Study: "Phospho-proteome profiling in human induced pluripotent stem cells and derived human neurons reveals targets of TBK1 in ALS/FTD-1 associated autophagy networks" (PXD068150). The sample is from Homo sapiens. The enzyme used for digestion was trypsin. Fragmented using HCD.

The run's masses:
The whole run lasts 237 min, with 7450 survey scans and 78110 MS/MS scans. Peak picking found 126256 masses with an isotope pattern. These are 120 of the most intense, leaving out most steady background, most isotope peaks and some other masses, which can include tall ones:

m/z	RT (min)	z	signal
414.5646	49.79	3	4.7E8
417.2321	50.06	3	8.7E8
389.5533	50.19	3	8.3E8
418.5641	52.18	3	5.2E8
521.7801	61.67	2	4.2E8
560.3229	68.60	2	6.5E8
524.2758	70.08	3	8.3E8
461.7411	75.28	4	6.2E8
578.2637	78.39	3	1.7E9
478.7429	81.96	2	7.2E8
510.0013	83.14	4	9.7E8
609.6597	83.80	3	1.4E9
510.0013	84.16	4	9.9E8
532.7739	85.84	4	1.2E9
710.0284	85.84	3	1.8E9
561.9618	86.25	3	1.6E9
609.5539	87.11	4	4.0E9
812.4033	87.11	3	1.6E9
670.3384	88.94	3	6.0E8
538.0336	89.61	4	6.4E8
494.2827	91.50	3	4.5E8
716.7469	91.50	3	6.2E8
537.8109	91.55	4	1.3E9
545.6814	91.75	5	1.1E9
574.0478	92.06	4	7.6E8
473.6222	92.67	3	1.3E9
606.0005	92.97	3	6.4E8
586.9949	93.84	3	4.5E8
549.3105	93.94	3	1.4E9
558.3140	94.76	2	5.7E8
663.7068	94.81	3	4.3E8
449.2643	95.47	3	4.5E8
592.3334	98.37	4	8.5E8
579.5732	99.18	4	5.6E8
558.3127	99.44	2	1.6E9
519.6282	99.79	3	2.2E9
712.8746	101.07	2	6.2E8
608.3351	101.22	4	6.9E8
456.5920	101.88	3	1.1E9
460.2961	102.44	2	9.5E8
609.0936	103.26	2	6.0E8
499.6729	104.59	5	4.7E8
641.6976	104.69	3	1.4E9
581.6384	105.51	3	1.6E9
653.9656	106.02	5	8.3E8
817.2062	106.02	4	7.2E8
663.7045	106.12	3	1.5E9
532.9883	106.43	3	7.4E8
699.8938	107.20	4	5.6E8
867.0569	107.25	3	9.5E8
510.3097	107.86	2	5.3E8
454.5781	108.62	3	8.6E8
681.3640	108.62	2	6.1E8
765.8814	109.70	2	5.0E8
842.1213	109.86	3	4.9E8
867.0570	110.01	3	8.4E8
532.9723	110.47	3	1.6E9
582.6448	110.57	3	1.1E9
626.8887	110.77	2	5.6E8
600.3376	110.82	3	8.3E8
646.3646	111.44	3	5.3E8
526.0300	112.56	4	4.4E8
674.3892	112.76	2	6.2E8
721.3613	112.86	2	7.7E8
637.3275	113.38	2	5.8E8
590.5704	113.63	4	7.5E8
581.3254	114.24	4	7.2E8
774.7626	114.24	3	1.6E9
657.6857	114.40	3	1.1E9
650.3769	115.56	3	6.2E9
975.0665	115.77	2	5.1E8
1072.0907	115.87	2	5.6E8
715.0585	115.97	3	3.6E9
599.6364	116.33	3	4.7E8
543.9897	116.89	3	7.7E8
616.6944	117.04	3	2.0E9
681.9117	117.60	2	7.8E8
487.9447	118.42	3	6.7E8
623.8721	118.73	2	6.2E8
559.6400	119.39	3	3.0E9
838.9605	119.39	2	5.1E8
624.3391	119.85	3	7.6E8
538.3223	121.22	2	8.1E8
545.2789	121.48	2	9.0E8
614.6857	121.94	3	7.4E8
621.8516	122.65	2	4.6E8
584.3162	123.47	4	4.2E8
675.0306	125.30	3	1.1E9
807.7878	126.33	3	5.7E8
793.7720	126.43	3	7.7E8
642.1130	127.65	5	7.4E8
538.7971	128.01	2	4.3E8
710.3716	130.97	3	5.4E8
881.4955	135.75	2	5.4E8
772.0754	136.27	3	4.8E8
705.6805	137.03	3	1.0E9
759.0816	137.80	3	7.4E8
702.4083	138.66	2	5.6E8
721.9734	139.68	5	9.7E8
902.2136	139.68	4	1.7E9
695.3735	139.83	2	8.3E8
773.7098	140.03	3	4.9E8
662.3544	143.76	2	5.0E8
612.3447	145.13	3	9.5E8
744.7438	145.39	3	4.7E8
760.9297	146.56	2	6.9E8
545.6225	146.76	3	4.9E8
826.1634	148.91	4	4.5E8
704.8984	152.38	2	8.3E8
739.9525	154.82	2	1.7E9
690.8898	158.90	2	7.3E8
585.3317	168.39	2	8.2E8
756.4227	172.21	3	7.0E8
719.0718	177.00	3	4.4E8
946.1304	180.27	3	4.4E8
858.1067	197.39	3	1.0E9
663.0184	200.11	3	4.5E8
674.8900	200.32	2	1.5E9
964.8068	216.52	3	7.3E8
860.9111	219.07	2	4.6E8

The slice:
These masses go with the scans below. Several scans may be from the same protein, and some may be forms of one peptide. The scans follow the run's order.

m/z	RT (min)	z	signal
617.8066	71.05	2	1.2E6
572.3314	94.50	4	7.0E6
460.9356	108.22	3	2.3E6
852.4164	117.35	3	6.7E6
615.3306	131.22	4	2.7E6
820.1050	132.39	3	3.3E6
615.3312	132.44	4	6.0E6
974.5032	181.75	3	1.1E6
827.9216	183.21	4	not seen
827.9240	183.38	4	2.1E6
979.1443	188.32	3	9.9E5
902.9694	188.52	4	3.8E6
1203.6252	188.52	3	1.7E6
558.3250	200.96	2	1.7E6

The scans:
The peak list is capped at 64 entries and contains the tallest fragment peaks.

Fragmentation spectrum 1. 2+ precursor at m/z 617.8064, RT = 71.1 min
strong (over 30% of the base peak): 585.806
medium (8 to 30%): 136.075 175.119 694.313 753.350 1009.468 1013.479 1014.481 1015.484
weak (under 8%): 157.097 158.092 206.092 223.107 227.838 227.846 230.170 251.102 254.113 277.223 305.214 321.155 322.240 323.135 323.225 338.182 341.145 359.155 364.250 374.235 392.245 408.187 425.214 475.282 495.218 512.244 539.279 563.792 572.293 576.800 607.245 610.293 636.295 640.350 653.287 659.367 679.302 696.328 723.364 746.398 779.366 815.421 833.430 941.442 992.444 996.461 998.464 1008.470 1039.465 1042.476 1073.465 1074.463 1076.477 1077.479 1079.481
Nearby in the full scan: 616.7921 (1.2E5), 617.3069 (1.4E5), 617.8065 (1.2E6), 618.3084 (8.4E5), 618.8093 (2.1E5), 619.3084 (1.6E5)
ID: [TMTpro]-SM[Oxidation]PSSSYR (99%)
Explained peaks: immonium Y = 136.075; y1-NH3+ = 158.092; y1+ = 175.119; whole tag = 305.214; y2-NH3+ = 321.155; y2+ = 338.182; a1+ = 364.250; b1+ = 392.245; y3-NH3+ = 408.187; y3+ = 425.214; b2-CH4SO+ = 475.282; y4-NH3+ = 495.218; y4+ = 512.244; b2+ = 539.279; prec-CH4SO++ = 585.806; b4-CH4SO+ = 659.367; y6-NH3+ = 679.302; y6+ = 696.328; b4+ = 723.364; b5-CH4SO+ = 746.398; y7-CH4SO+ = 779.366; b6-CH4SO+ = 833.430; b7-H2O+ = 1042.476

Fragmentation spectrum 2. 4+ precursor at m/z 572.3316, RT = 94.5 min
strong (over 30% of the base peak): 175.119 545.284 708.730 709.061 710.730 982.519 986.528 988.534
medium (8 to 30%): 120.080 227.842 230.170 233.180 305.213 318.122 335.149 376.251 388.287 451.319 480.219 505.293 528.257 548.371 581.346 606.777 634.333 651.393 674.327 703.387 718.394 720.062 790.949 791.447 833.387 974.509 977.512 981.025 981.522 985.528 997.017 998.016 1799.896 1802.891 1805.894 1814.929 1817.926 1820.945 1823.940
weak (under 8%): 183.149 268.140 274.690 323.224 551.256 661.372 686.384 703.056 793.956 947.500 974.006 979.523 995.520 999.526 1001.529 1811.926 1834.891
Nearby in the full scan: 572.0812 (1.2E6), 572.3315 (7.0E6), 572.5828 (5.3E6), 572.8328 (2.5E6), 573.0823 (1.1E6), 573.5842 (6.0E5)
ID: [TMTpro]-AEENK[TMTpro]K[TMTpro]EPLC[Carbamidomethyl]R (99%)
Explained peaks: y1+ = 175.119; whole tag = 305.213; y2-NH3+ = 318.122; y2+ = 335.149; b1+ = 376.251; b2+ = 505.293; y4-NH3+ = 528.257; y4+ = 545.284; b7+++ = 581.346; b3+ = 634.333; b9+++ = 651.393; y5+ = 674.327

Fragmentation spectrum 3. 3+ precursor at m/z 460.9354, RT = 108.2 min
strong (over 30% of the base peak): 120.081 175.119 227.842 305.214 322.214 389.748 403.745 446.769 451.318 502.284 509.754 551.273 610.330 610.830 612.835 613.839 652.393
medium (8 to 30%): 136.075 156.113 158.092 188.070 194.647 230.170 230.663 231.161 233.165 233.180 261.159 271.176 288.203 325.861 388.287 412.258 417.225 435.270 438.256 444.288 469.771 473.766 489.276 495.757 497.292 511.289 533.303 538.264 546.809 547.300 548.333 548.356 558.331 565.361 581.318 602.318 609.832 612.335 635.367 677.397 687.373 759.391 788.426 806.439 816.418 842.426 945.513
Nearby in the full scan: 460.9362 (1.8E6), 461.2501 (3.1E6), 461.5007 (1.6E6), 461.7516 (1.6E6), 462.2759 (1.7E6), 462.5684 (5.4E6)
ID: [TMTpro]-NREELFLR (99%)
Explained peaks: immonium F = 120.081; y1-NH3+ = 158.092; y1+ = 175.119; y2-NH3+ = 271.176; y2+ = 288.203; whole tag = 305.214; b4++ = 417.225; y3+ = 435.270; b5++ = 473.766; b6++ = 547.300; y4+ = 548.356; b2-NH3+ = 558.331; y5+ = 677.397; b3-NH3+ = 687.373; y6-H2O+ = 788.426; y6+ = 806.439; b4-NH3+ = 816.418; y7-NH3+ = 945.513

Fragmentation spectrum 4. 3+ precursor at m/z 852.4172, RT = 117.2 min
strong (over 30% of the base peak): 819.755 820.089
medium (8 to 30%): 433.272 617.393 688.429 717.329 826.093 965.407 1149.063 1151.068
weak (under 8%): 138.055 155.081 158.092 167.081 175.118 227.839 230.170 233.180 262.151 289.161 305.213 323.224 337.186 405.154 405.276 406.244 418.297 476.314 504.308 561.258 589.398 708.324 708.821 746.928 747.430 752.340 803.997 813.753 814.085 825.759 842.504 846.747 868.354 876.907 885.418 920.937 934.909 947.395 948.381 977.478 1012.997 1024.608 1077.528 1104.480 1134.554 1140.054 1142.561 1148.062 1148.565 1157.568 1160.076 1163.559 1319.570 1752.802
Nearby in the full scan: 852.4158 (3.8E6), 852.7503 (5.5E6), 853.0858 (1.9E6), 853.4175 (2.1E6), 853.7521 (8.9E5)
ID: [TMTpro]-QALAPGLS[Phospho]PSQRPGGSSSAC[Carbamidomethyl]SR (99%)
Explained peaks: internal-PG = 155.081; y1-NH3+ = 158.092; y1+ = 175.118; y2+ = 262.151; whole tag = 305.213; y3-NH3+ = 405.154; a1+ = 405.276; b1+ = 433.272; a2+ = 476.314; b2+ = 504.308; y11++ = 561.258; a3+ = 589.398; b3+ = 617.393; b4+ = 688.429; y14-H2O++ = 708.324; y14-NH3++ = 708.821; y14++ = 717.329; b12-H3PO4++ = 746.928; b12-H3PO4++ isotope = 747.430; prec-H3PO4+++ = 819.755; prec-H3PO4+++ isotope = 820.089; b6+ = 842.504; y9+ = 868.354; y18-H3PO4++ = 885.418; y19-H3PO4++ = 920.937; y10-H2O+ = 947.395; y10-NH3+ = 948.381; y10+ = 965.407; y20-H3PO4++ = 977.478; y21-H3PO4++ = 1012.997; b8-H3PO4+ = 1024.608; y11-NH3+ = 1104.480; y13-NH3+ = 1319.570

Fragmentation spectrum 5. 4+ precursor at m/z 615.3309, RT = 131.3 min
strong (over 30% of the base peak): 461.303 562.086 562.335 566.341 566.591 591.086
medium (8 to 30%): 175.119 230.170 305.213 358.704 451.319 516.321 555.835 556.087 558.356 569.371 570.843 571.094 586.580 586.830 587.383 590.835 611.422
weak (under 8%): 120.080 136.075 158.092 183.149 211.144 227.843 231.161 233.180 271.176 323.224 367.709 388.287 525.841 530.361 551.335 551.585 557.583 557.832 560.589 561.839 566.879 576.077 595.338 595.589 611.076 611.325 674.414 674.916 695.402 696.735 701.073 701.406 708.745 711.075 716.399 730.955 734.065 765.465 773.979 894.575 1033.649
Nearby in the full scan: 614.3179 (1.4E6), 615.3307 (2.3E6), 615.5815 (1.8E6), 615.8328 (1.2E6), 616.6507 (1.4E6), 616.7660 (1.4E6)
ID: [TMTpro]-RAS[Phospho]DSLS[Phospho]ARPSVRPLLLR (55%); [TMTpro]-RAS[Phospho]DS[Phospho]LSARPSVRPLLLR (30%)
The doubt is over which residue is modified.
Explained peaks for the first candidate: y1-NH3+ = 158.092; y1+ = 175.119; b1++ = 231.161; y2-NH3+ = 271.176; whole tag = 305.213; b4-H3PO4++ = 358.704; y9++ = 525.841; prec-H3PO4++++ = 590.835; prec-H3PO4++++ isotope = 591.086; prec-NH3++++ = 611.076; prec-NH3++++ isotope = 611.325; y5+ = 611.422; b4-H3PO4+ = 716.399; y14-H3PO4++ = 773.979; y9-NH3+ = 1033.649

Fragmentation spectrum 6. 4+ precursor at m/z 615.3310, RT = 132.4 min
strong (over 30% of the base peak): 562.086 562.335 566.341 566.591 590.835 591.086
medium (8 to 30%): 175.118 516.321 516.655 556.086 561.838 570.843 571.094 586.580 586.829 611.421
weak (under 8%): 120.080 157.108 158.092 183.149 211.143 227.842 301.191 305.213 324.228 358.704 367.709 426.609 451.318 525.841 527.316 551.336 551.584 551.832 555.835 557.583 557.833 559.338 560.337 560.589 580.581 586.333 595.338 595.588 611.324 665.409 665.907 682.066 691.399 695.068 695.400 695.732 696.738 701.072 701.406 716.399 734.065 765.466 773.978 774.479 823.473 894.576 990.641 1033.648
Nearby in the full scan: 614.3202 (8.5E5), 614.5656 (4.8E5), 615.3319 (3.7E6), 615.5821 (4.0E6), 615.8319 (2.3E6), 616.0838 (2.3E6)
ID: [TMTpro]-RAS[Phospho]DSLS[Phospho]ARPSVRPLLLR (60%); [TMTpro]-RAS[Phospho]DS[Phospho]LSARPSVRPLLLR (25%)
The doubt is over which residue is modified.
Explained peaks for the first candidate: y1-H2O+ = 157.108; y1-NH3+ = 158.092; y1+ = 175.118; b3-H3PO4++ = 301.191; whole tag = 305.213; b4-H3PO4++ = 358.704; y11+++ = 426.609; y9++ = 525.841; prec-H3PO4++++ = 590.835; prec-H3PO4++++ isotope = 591.086; y5+ = 611.421; b4-H3PO4+ = 716.399; y14-H3PO4++ = 773.978; y14-H3PO4++ isotope = 774.479; y9-NH3+ = 1033.648

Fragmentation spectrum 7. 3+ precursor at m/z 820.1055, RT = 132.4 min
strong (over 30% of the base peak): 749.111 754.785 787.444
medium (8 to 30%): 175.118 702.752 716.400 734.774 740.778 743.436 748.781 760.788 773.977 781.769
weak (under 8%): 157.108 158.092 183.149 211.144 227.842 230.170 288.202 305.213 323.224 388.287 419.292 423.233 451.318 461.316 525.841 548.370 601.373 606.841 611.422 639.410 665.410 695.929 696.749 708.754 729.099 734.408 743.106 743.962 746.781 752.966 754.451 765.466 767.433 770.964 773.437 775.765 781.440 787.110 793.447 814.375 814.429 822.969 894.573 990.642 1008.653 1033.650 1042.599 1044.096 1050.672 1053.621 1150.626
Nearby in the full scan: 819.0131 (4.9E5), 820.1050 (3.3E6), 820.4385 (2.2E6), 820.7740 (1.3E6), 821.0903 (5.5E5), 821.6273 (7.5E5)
ID: [TMTpro]-RAS[Phospho]DSLS[Phospho]ARPSVRPLLLR (55%); [TMTpro]-RAS[Phospho]DS[Phospho]LSARPSVRPLLLR (35%)
The doubt is over which residue is modified.
Explained peaks for the first candidate: y1-H2O+ = 157.108; y1-NH3+ = 158.092; y1+ = 175.118; y2+ = 288.202; whole tag = 305.213; b1+ = 461.316; y9++ = 525.841; b3-H3PO4+ = 601.373; y5+ = 611.422; y11++ = 639.410; b4-H3PO4+ = 716.400; y14-H3PO4++ = 773.977; prec-H3PO4+++ = 787.444; b4+ = 814.375; prec-NH3+++ = 814.429; y14++ = 822.969; y9-NH3+ = 1033.650; y9+ = 1050.672

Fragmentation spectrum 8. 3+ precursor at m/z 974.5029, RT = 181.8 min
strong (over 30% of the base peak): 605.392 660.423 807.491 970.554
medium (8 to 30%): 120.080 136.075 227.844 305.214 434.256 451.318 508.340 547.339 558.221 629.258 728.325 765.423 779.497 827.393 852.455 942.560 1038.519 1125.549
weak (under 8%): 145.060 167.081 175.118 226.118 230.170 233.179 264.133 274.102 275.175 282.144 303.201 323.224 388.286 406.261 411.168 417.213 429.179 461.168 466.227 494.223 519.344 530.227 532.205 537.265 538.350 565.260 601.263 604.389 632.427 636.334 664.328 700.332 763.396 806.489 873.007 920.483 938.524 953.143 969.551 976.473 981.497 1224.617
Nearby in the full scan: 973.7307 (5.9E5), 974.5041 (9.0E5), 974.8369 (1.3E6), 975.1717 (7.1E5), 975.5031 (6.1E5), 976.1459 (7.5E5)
ID: [TMTpro]-ELLFYPPSM[Oxidation]EAVVSGESC[Carbamidomethyl]PGK[TMTpro] (99%)
Explained peaks: immonium F = 120.080; immonium Y = 136.075; internal-SG = 145.060; internal-PPS-H2O = 264.133; internal-SGE = 274.102; internal-PPS = 282.144; y3++ = 303.201; whole tag = 305.214; a1+ = 406.261; internal-PPSM[Oxidation] = 429.179; b1+ = 434.256; y1+ = 451.318; internal-PSM[Oxidation]E = 461.168; y2+ = 508.340; a2+ = 519.344; internal-PSM[Oxidation]EA = 532.205; b2+ = 547.339; internal-PPSM[Oxidation]E = 558.221; y3+ = 605.392; internal-PPSM[Oxidation]EA = 629.258; a3+ = 632.427; b3+ = 660.423; y4+ = 765.423; a4+ = 779.497; b4+ = 807.491; y13-NH3++ = 827.393; y5+ = 852.455; a5+ = 942.560; b5+ = 970.554; y16++ = 976.473; y6+ = 981.497; y7+ = 1038.519; y8+ = 1125.549; y9+ = 1224.617

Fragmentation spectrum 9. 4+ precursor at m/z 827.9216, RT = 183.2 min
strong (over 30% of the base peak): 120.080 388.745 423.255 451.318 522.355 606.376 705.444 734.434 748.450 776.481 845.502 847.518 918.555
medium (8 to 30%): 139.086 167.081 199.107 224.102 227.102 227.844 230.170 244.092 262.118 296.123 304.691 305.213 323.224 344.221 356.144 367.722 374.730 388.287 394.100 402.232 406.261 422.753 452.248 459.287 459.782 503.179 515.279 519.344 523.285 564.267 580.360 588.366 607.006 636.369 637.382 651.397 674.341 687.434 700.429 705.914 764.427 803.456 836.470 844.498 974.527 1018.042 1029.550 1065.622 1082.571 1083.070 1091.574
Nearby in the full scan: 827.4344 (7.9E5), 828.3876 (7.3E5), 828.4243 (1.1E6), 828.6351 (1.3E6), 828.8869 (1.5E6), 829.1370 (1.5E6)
ID: [TMTpro]-M[Oxidation]AIQVDK[TMTpro]FNFESFPES[Phospho]PGEK[TMTpro] (99%)
Explained peaks: immonium F = 120.080; internal-PE-CO = 199.107; internal-PE = 227.102; internal-FN = 262.118; whole tag = 305.213; y4++ = 367.722; internal-PES[Phospho] = 394.100; y5-H3PO4++ = 402.232; y1+ = 451.318; b1+ = 452.248; b2-CH4SO+ = 459.287; y7-H3PO4++ = 515.279; b2+ = 523.285; y7++ = 564.267; y2+ = 580.360; b3+ = 636.369; y3+ = 637.382; b4-CH4SO+ = 700.429; b7++ = 705.914; y4+ = 734.434; b4+ = 764.427; y5-H3PO4+ = 803.456; b9++ = 836.470; b11++ = 974.527; b12++ = 1018.042; y7-H3PO4+ = 1029.550; b13-H2O++ = 1082.571; b13-NH3++ = 1083.070; b13++ = 1091.574

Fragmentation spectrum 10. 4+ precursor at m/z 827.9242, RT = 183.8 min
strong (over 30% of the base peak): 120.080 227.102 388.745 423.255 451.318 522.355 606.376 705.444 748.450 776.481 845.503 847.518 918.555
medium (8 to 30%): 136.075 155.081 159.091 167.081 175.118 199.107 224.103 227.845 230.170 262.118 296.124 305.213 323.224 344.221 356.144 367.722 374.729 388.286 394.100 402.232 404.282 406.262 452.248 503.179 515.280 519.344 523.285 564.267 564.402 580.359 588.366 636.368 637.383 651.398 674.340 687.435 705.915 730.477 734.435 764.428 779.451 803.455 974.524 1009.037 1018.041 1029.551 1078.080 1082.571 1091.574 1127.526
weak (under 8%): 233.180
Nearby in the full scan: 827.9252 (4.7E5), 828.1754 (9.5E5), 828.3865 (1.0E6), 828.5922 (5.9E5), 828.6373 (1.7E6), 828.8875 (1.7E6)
The same precursor as scan 9. Shared peaks include that scan's b12++, b13++, y1+, y2+, y3+, y4+, y4++ and y7++.
ID: [TMTpro]-M[Oxidation]AIQVDK[TMTpro]FNFESFPES[Phospho]PGEK[TMTpro] (99%)
Explained peaks: immonium F = 120.080; internal-PG = 155.081; internal-PE-CO = 199.107; internal-PE = 227.102; internal-FN = 262.118; whole tag = 305.213; y4++ = 367.722; internal-PES[Phospho] = 394.100; y5-H3PO4++ = 402.232; y1+ = 451.318; b1+ = 452.248; y7-H3PO4++ = 515.280; b2+ = 523.285; y7++ = 564.267; y2+ = 580.359; b3+ = 636.368; y3+ = 637.383; b7++ = 705.915; y4+ = 734.435; b4+ = 764.428; b8++ = 779.451; y5-H3PO4+ = 803.455; b11++ = 974.524; b12-H2O++ = 1009.037; b12++ = 1018.041; y7-H3PO4+ = 1029.551; b13-H2O++ = 1082.571; b13++ = 1091.574; y7+ = 1127.526

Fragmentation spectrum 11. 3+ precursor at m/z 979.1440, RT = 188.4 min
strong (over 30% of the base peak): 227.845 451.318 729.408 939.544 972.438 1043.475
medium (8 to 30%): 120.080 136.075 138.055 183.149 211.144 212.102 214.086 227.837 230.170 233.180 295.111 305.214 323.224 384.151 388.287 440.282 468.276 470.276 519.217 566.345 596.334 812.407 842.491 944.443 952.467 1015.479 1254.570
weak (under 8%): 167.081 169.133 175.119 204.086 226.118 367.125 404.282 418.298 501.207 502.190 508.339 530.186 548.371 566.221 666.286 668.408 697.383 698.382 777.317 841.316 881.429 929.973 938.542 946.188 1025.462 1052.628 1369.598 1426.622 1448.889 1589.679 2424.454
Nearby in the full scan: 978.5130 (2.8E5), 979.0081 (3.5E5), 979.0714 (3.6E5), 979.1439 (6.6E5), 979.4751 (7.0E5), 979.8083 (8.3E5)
ID: [TMTpro]-YQTDC[Carbamidomethyl]APNN[Deamidated]GYFM[Oxidation]IPLYDK[TMTpro] (98%)
Explained peaks: immonium F = 120.080; immonium Y = 136.075; internal-IP-CO = 183.149; internal-IP = 211.144; internal-PN = 212.102; internal-FM[Oxidation] = 295.111; whole tag = 305.214; internal-PNN[Deamidated]G = 384.151; a1+ = 440.282; y1+ = 451.318; b1+ = 468.276; y5++ = 470.276; y2+ = 566.345; b2+ = 596.334; b3+ = 697.383; y3+ = 729.408; b4+ = 812.407; y4+ = 842.491; y5+ = 939.544; a5+ = 944.443; b5+ = 972.438; a6+ = 1015.479; b6-H2O+ = 1025.462; b6+ = 1043.475; y6+ = 1052.628; b8+ = 1254.570; b9+ = 1369.598; b10+ = 1426.622; b11+ = 1589.679

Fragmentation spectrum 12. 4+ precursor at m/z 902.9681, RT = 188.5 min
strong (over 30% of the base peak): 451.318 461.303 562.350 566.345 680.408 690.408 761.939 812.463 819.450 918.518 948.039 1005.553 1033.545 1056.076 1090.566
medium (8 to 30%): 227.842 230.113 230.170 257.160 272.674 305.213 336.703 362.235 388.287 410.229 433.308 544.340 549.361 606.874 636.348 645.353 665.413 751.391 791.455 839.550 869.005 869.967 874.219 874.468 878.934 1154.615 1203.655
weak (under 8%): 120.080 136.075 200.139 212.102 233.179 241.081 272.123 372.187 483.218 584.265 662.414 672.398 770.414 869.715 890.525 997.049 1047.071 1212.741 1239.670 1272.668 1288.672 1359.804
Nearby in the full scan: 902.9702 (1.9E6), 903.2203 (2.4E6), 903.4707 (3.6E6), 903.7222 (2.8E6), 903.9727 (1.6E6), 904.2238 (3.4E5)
ID: [TMTpro]-GVTQEVDGLS[Phospho]QTDGTLTYFDK[TMTpro]VDK[TMTpro] (90%); [TMTpro]-GVTQEVDGLSQT[Phospho]DGTLTYFDK[TMTpro]VDK[TMTpro] (10%)
The doubt is over which residue is modified.
Explained peaks for the first candidate: immonium F = 120.080; immonium Y = 136.075; internal-TQ-H2O = 212.102; internal-TQ = 230.113; internal-VDG = 272.123; whole tag = 305.213; b1+ = 362.235; a2+ = 433.308; y1+ = 451.318; b2+ = 461.303; b3-H2O+ = 544.340; y4++ = 549.361; b3+ = 562.350; y2+ = 566.345; y5++ = 606.874; a4+ = 662.414; y3+ = 665.413; b4-H2O+ = 672.398; y6++ = 680.408; b4+ = 690.408; y7++ = 761.939; a5+ = 791.455; y8++ = 812.463; b5+ = 819.450; y9++ = 869.005; a6+ = 890.525; b6+ = 918.518; y11++ = 948.039; y12++ = 1005.553; b7+ = 1033.545; y13-H2O++ = 1047.071; y13++ = 1056.076; b8+ = 1090.566; y15-H3PO4++ = 1154.615; b9+ = 1203.655; y5+ = 1212.741; y17-H3PO4++ = 1239.670; b10-H3PO4+ = 1272.668; y6+ = 1359.804

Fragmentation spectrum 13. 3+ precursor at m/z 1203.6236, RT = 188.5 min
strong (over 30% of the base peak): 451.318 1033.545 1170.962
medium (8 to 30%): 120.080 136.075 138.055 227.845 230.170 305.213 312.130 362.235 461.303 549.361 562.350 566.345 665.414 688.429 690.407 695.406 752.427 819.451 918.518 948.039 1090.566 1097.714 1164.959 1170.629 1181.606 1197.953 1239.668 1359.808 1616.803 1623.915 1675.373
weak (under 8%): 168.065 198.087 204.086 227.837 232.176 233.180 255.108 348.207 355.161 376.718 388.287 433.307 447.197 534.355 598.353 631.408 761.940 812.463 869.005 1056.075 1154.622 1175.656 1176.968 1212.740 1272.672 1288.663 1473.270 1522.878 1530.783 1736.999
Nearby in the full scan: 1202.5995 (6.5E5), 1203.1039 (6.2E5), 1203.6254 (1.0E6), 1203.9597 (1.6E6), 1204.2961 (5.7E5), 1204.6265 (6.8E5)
The same neutral mass as scan 12, at another charge and at about the same time. Shared peaks include that scan's y4++, y5+, y6+, y7++, y8++, y9++, y11++ and y13++.
ID: [TMTpro]-GVTQEVDGLS[Phospho]QTDGTLTYFDK[TMTpro]VDK[TMTpro] (95%); [TMTpro]-GVTQEVDGLSQT[Phospho]DGTLTYFDK[TMTpro]VDK[TMTpro] (5%)
The doubt is over which residue is modified.
Explained peaks for the first candidate: immonium F = 120.080; immonium Y = 136.075; whole tag = 305.213; b1+ = 362.235; a2+ = 433.307; y1+ = 451.318; b2+ = 461.303; a3+ = 534.355; y4++ = 549.361; b3+ = 562.350; y2+ = 566.345; y3+ = 665.414; b4+ = 690.407; internal-FDK[TMTpro] = 695.406; y7++ = 761.940; y8++ = 812.463; b5+ = 819.451; y9++ = 869.005; b6+ = 918.518; y11++ = 948.039; b7+ = 1033.545; y13++ = 1056.075; b8+ = 1090.566; y4+ = 1097.714; y15-H3PO4++ = 1154.622; prec-H3PO4+++ = 1170.962; prec-NH3+++ = 1197.953; y5+ = 1212.740; y17-H3PO4++ = 1239.668; b10-H3PO4+ = 1272.672; y17++ = 1288.663; y6+ = 1359.808; b22-H3PO4++ = 1473.270; y7+ = 1522.878; b23-H3PO4++ = 1530.783; b13-H3PO4+ = 1616.803; y8+ = 1623.915; y9+ = 1736.999

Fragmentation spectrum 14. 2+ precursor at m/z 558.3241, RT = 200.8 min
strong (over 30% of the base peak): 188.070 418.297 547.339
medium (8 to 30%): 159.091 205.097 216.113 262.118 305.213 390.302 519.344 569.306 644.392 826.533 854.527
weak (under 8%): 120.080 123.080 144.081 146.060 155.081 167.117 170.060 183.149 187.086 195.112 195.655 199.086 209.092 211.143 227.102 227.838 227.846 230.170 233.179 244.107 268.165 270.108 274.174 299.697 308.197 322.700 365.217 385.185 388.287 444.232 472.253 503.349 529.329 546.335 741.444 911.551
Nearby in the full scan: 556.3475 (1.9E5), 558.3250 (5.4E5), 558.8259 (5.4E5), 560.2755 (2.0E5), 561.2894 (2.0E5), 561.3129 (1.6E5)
ID: [TMTpro]-IEPPLGW (99%)
Explained peaks: immonium W = 159.091; internal-PP-CO = 167.117; internal-PL-CO = 183.149; y1-H2O+ = 187.086; internal-PP = 195.112; y1+ = 205.097; internal-EP-H2O = 209.092; internal-PL = 211.143; internal-EP = 227.102; y2-H2O+ = 244.107; y2+ = 262.118; internal-PLG = 268.165; whole tag = 305.213; internal-PPL = 308.197; internal-PPLG = 365.217; a1+ = 390.302; b1+ = 418.297; y4+ = 472.253; a2+ = 519.344; b2-H2O+ = 529.329; b2+ = 547.339; y5+ = 569.306; b3+ = 644.392; b4+ = 741.444; a5+ = 826.533; b5+ = 854.527; b6+ = 911.551

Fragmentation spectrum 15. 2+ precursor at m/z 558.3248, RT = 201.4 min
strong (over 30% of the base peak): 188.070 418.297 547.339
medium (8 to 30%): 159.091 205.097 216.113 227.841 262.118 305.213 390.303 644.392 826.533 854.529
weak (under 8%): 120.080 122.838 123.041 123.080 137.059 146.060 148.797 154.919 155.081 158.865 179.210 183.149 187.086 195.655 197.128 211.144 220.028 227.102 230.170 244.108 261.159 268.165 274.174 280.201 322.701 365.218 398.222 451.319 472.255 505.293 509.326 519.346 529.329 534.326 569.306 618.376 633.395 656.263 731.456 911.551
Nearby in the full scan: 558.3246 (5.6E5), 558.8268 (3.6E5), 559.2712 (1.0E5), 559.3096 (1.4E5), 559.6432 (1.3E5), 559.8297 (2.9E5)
Same precursor as scan 14. Recurring here: that scan's b2+, b3+, b5+, b6+, y1+, y2+, y4+ and y5+.
ID: [TMTpro]-IEPPLGW (95%)
Explained peaks: immonium W = 159.091; internal-PL-CO = 183.149; y1-H2O+ = 187.086; y1+ = 205.097; internal-PL = 211.144; internal-EP = 227.102; y2-H2O+ = 244.108; y2+ = 262.118; internal-PLG = 268.165; whole tag = 305.213; internal-PPLG = 365.218; a1+ = 390.303; b1+ = 418.297; y4+ = 472.255; a2+ = 519.346; b2-H2O+ = 529.329; b2+ = 547.339; y5+ = 569.306; b3+ = 644.392; a5+ = 826.533; b5+ = 854.529; b6+ = 911.551

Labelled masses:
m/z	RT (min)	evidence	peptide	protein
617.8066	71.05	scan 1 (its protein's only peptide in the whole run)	[TMTpro]-SM[Oxidation]PSSSYR	UBL7 (rests on one peptide)
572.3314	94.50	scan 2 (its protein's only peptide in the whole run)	[TMTpro]-AEENK[TMTpro]K[TMTpro]EPLC[Carbamidomethyl]R	UBFD1 (rests on one peptide)
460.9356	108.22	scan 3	[TMTpro]-NREELFLR	ATP11C
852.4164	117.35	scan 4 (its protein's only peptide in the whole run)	[TMTpro]-QALAPGLS[Phospho]PSQRPGGSSSAC[Carbamidomethyl]SR	CYREN (rests on one peptide)
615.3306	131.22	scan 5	[TMTpro]-RAS[Phospho]DSLS[Phospho]ARPSVRPLLLR (site uncertain)	ATP11C
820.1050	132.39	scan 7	[TMTpro]-RAS[Phospho]DSLS[Phospho]ARPSVRPLLLR (site uncertain)	ATP11C
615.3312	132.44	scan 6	[TMTpro]-RAS[Phospho]DSLS[Phospho]ARPSVRPLLLR (site uncertain)	ATP11C
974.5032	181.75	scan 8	[TMTpro]-ELLFYPPSM[Oxidation]EAVVSGESC[Carbamidomethyl]PGK[TMTpro]	NOMO2 (or a close relative)
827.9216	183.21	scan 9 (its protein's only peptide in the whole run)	[TMTpro]-M[Oxidation]AIQVDK[TMTpro]FNFESFPES[Phospho]PGEK[TMTpro]	TRAPPC9 (rests on one peptide)
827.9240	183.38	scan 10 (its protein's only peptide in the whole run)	[TMTpro]-M[Oxidation]AIQVDK[TMTpro]FNFESFPES[Phospho]PGEK[TMTpro]	TRAPPC9 (rests on one peptide)
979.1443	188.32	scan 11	[TMTpro]-YQTDC[Carbamidomethyl]APNN[Deamidated]GYFM[Oxidation]IPLYDK[TMTpro]	NOMO2 (or a close relative)
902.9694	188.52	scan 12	[TMTpro]-GVTQEVDGLS[Phospho]QTDGTLTYFDK[TMTpro]VDK[TMTpro] (site uncertain)	ATP11C
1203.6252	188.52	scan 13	[TMTpro]-GVTQEVDGLS[Phospho]QTDGTLTYFDK[TMTpro]VDK[TMTpro] (site uncertain)	ATP11C
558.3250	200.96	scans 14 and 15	[TMTpro]-IEPPLGW	NOMO2 (or a close relative)

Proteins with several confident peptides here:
- Scans 3, 5, 6, 7, 12 and 13: 3 peptides of Phospholipid-transporting ATPase IG (ATP11C, Q8NB49). These scans cover residues 436-467 and 1106-1123 of its 1132 residues.
- Scans 8, 11, 14 and 15: 3 peptides of BOS complex subunit NOMO2 (NOMO2, Q5JPE7). These scans cover residues 67-85, 92-98 and 771-791 of its 1267 residues. Each could also come from a close relative.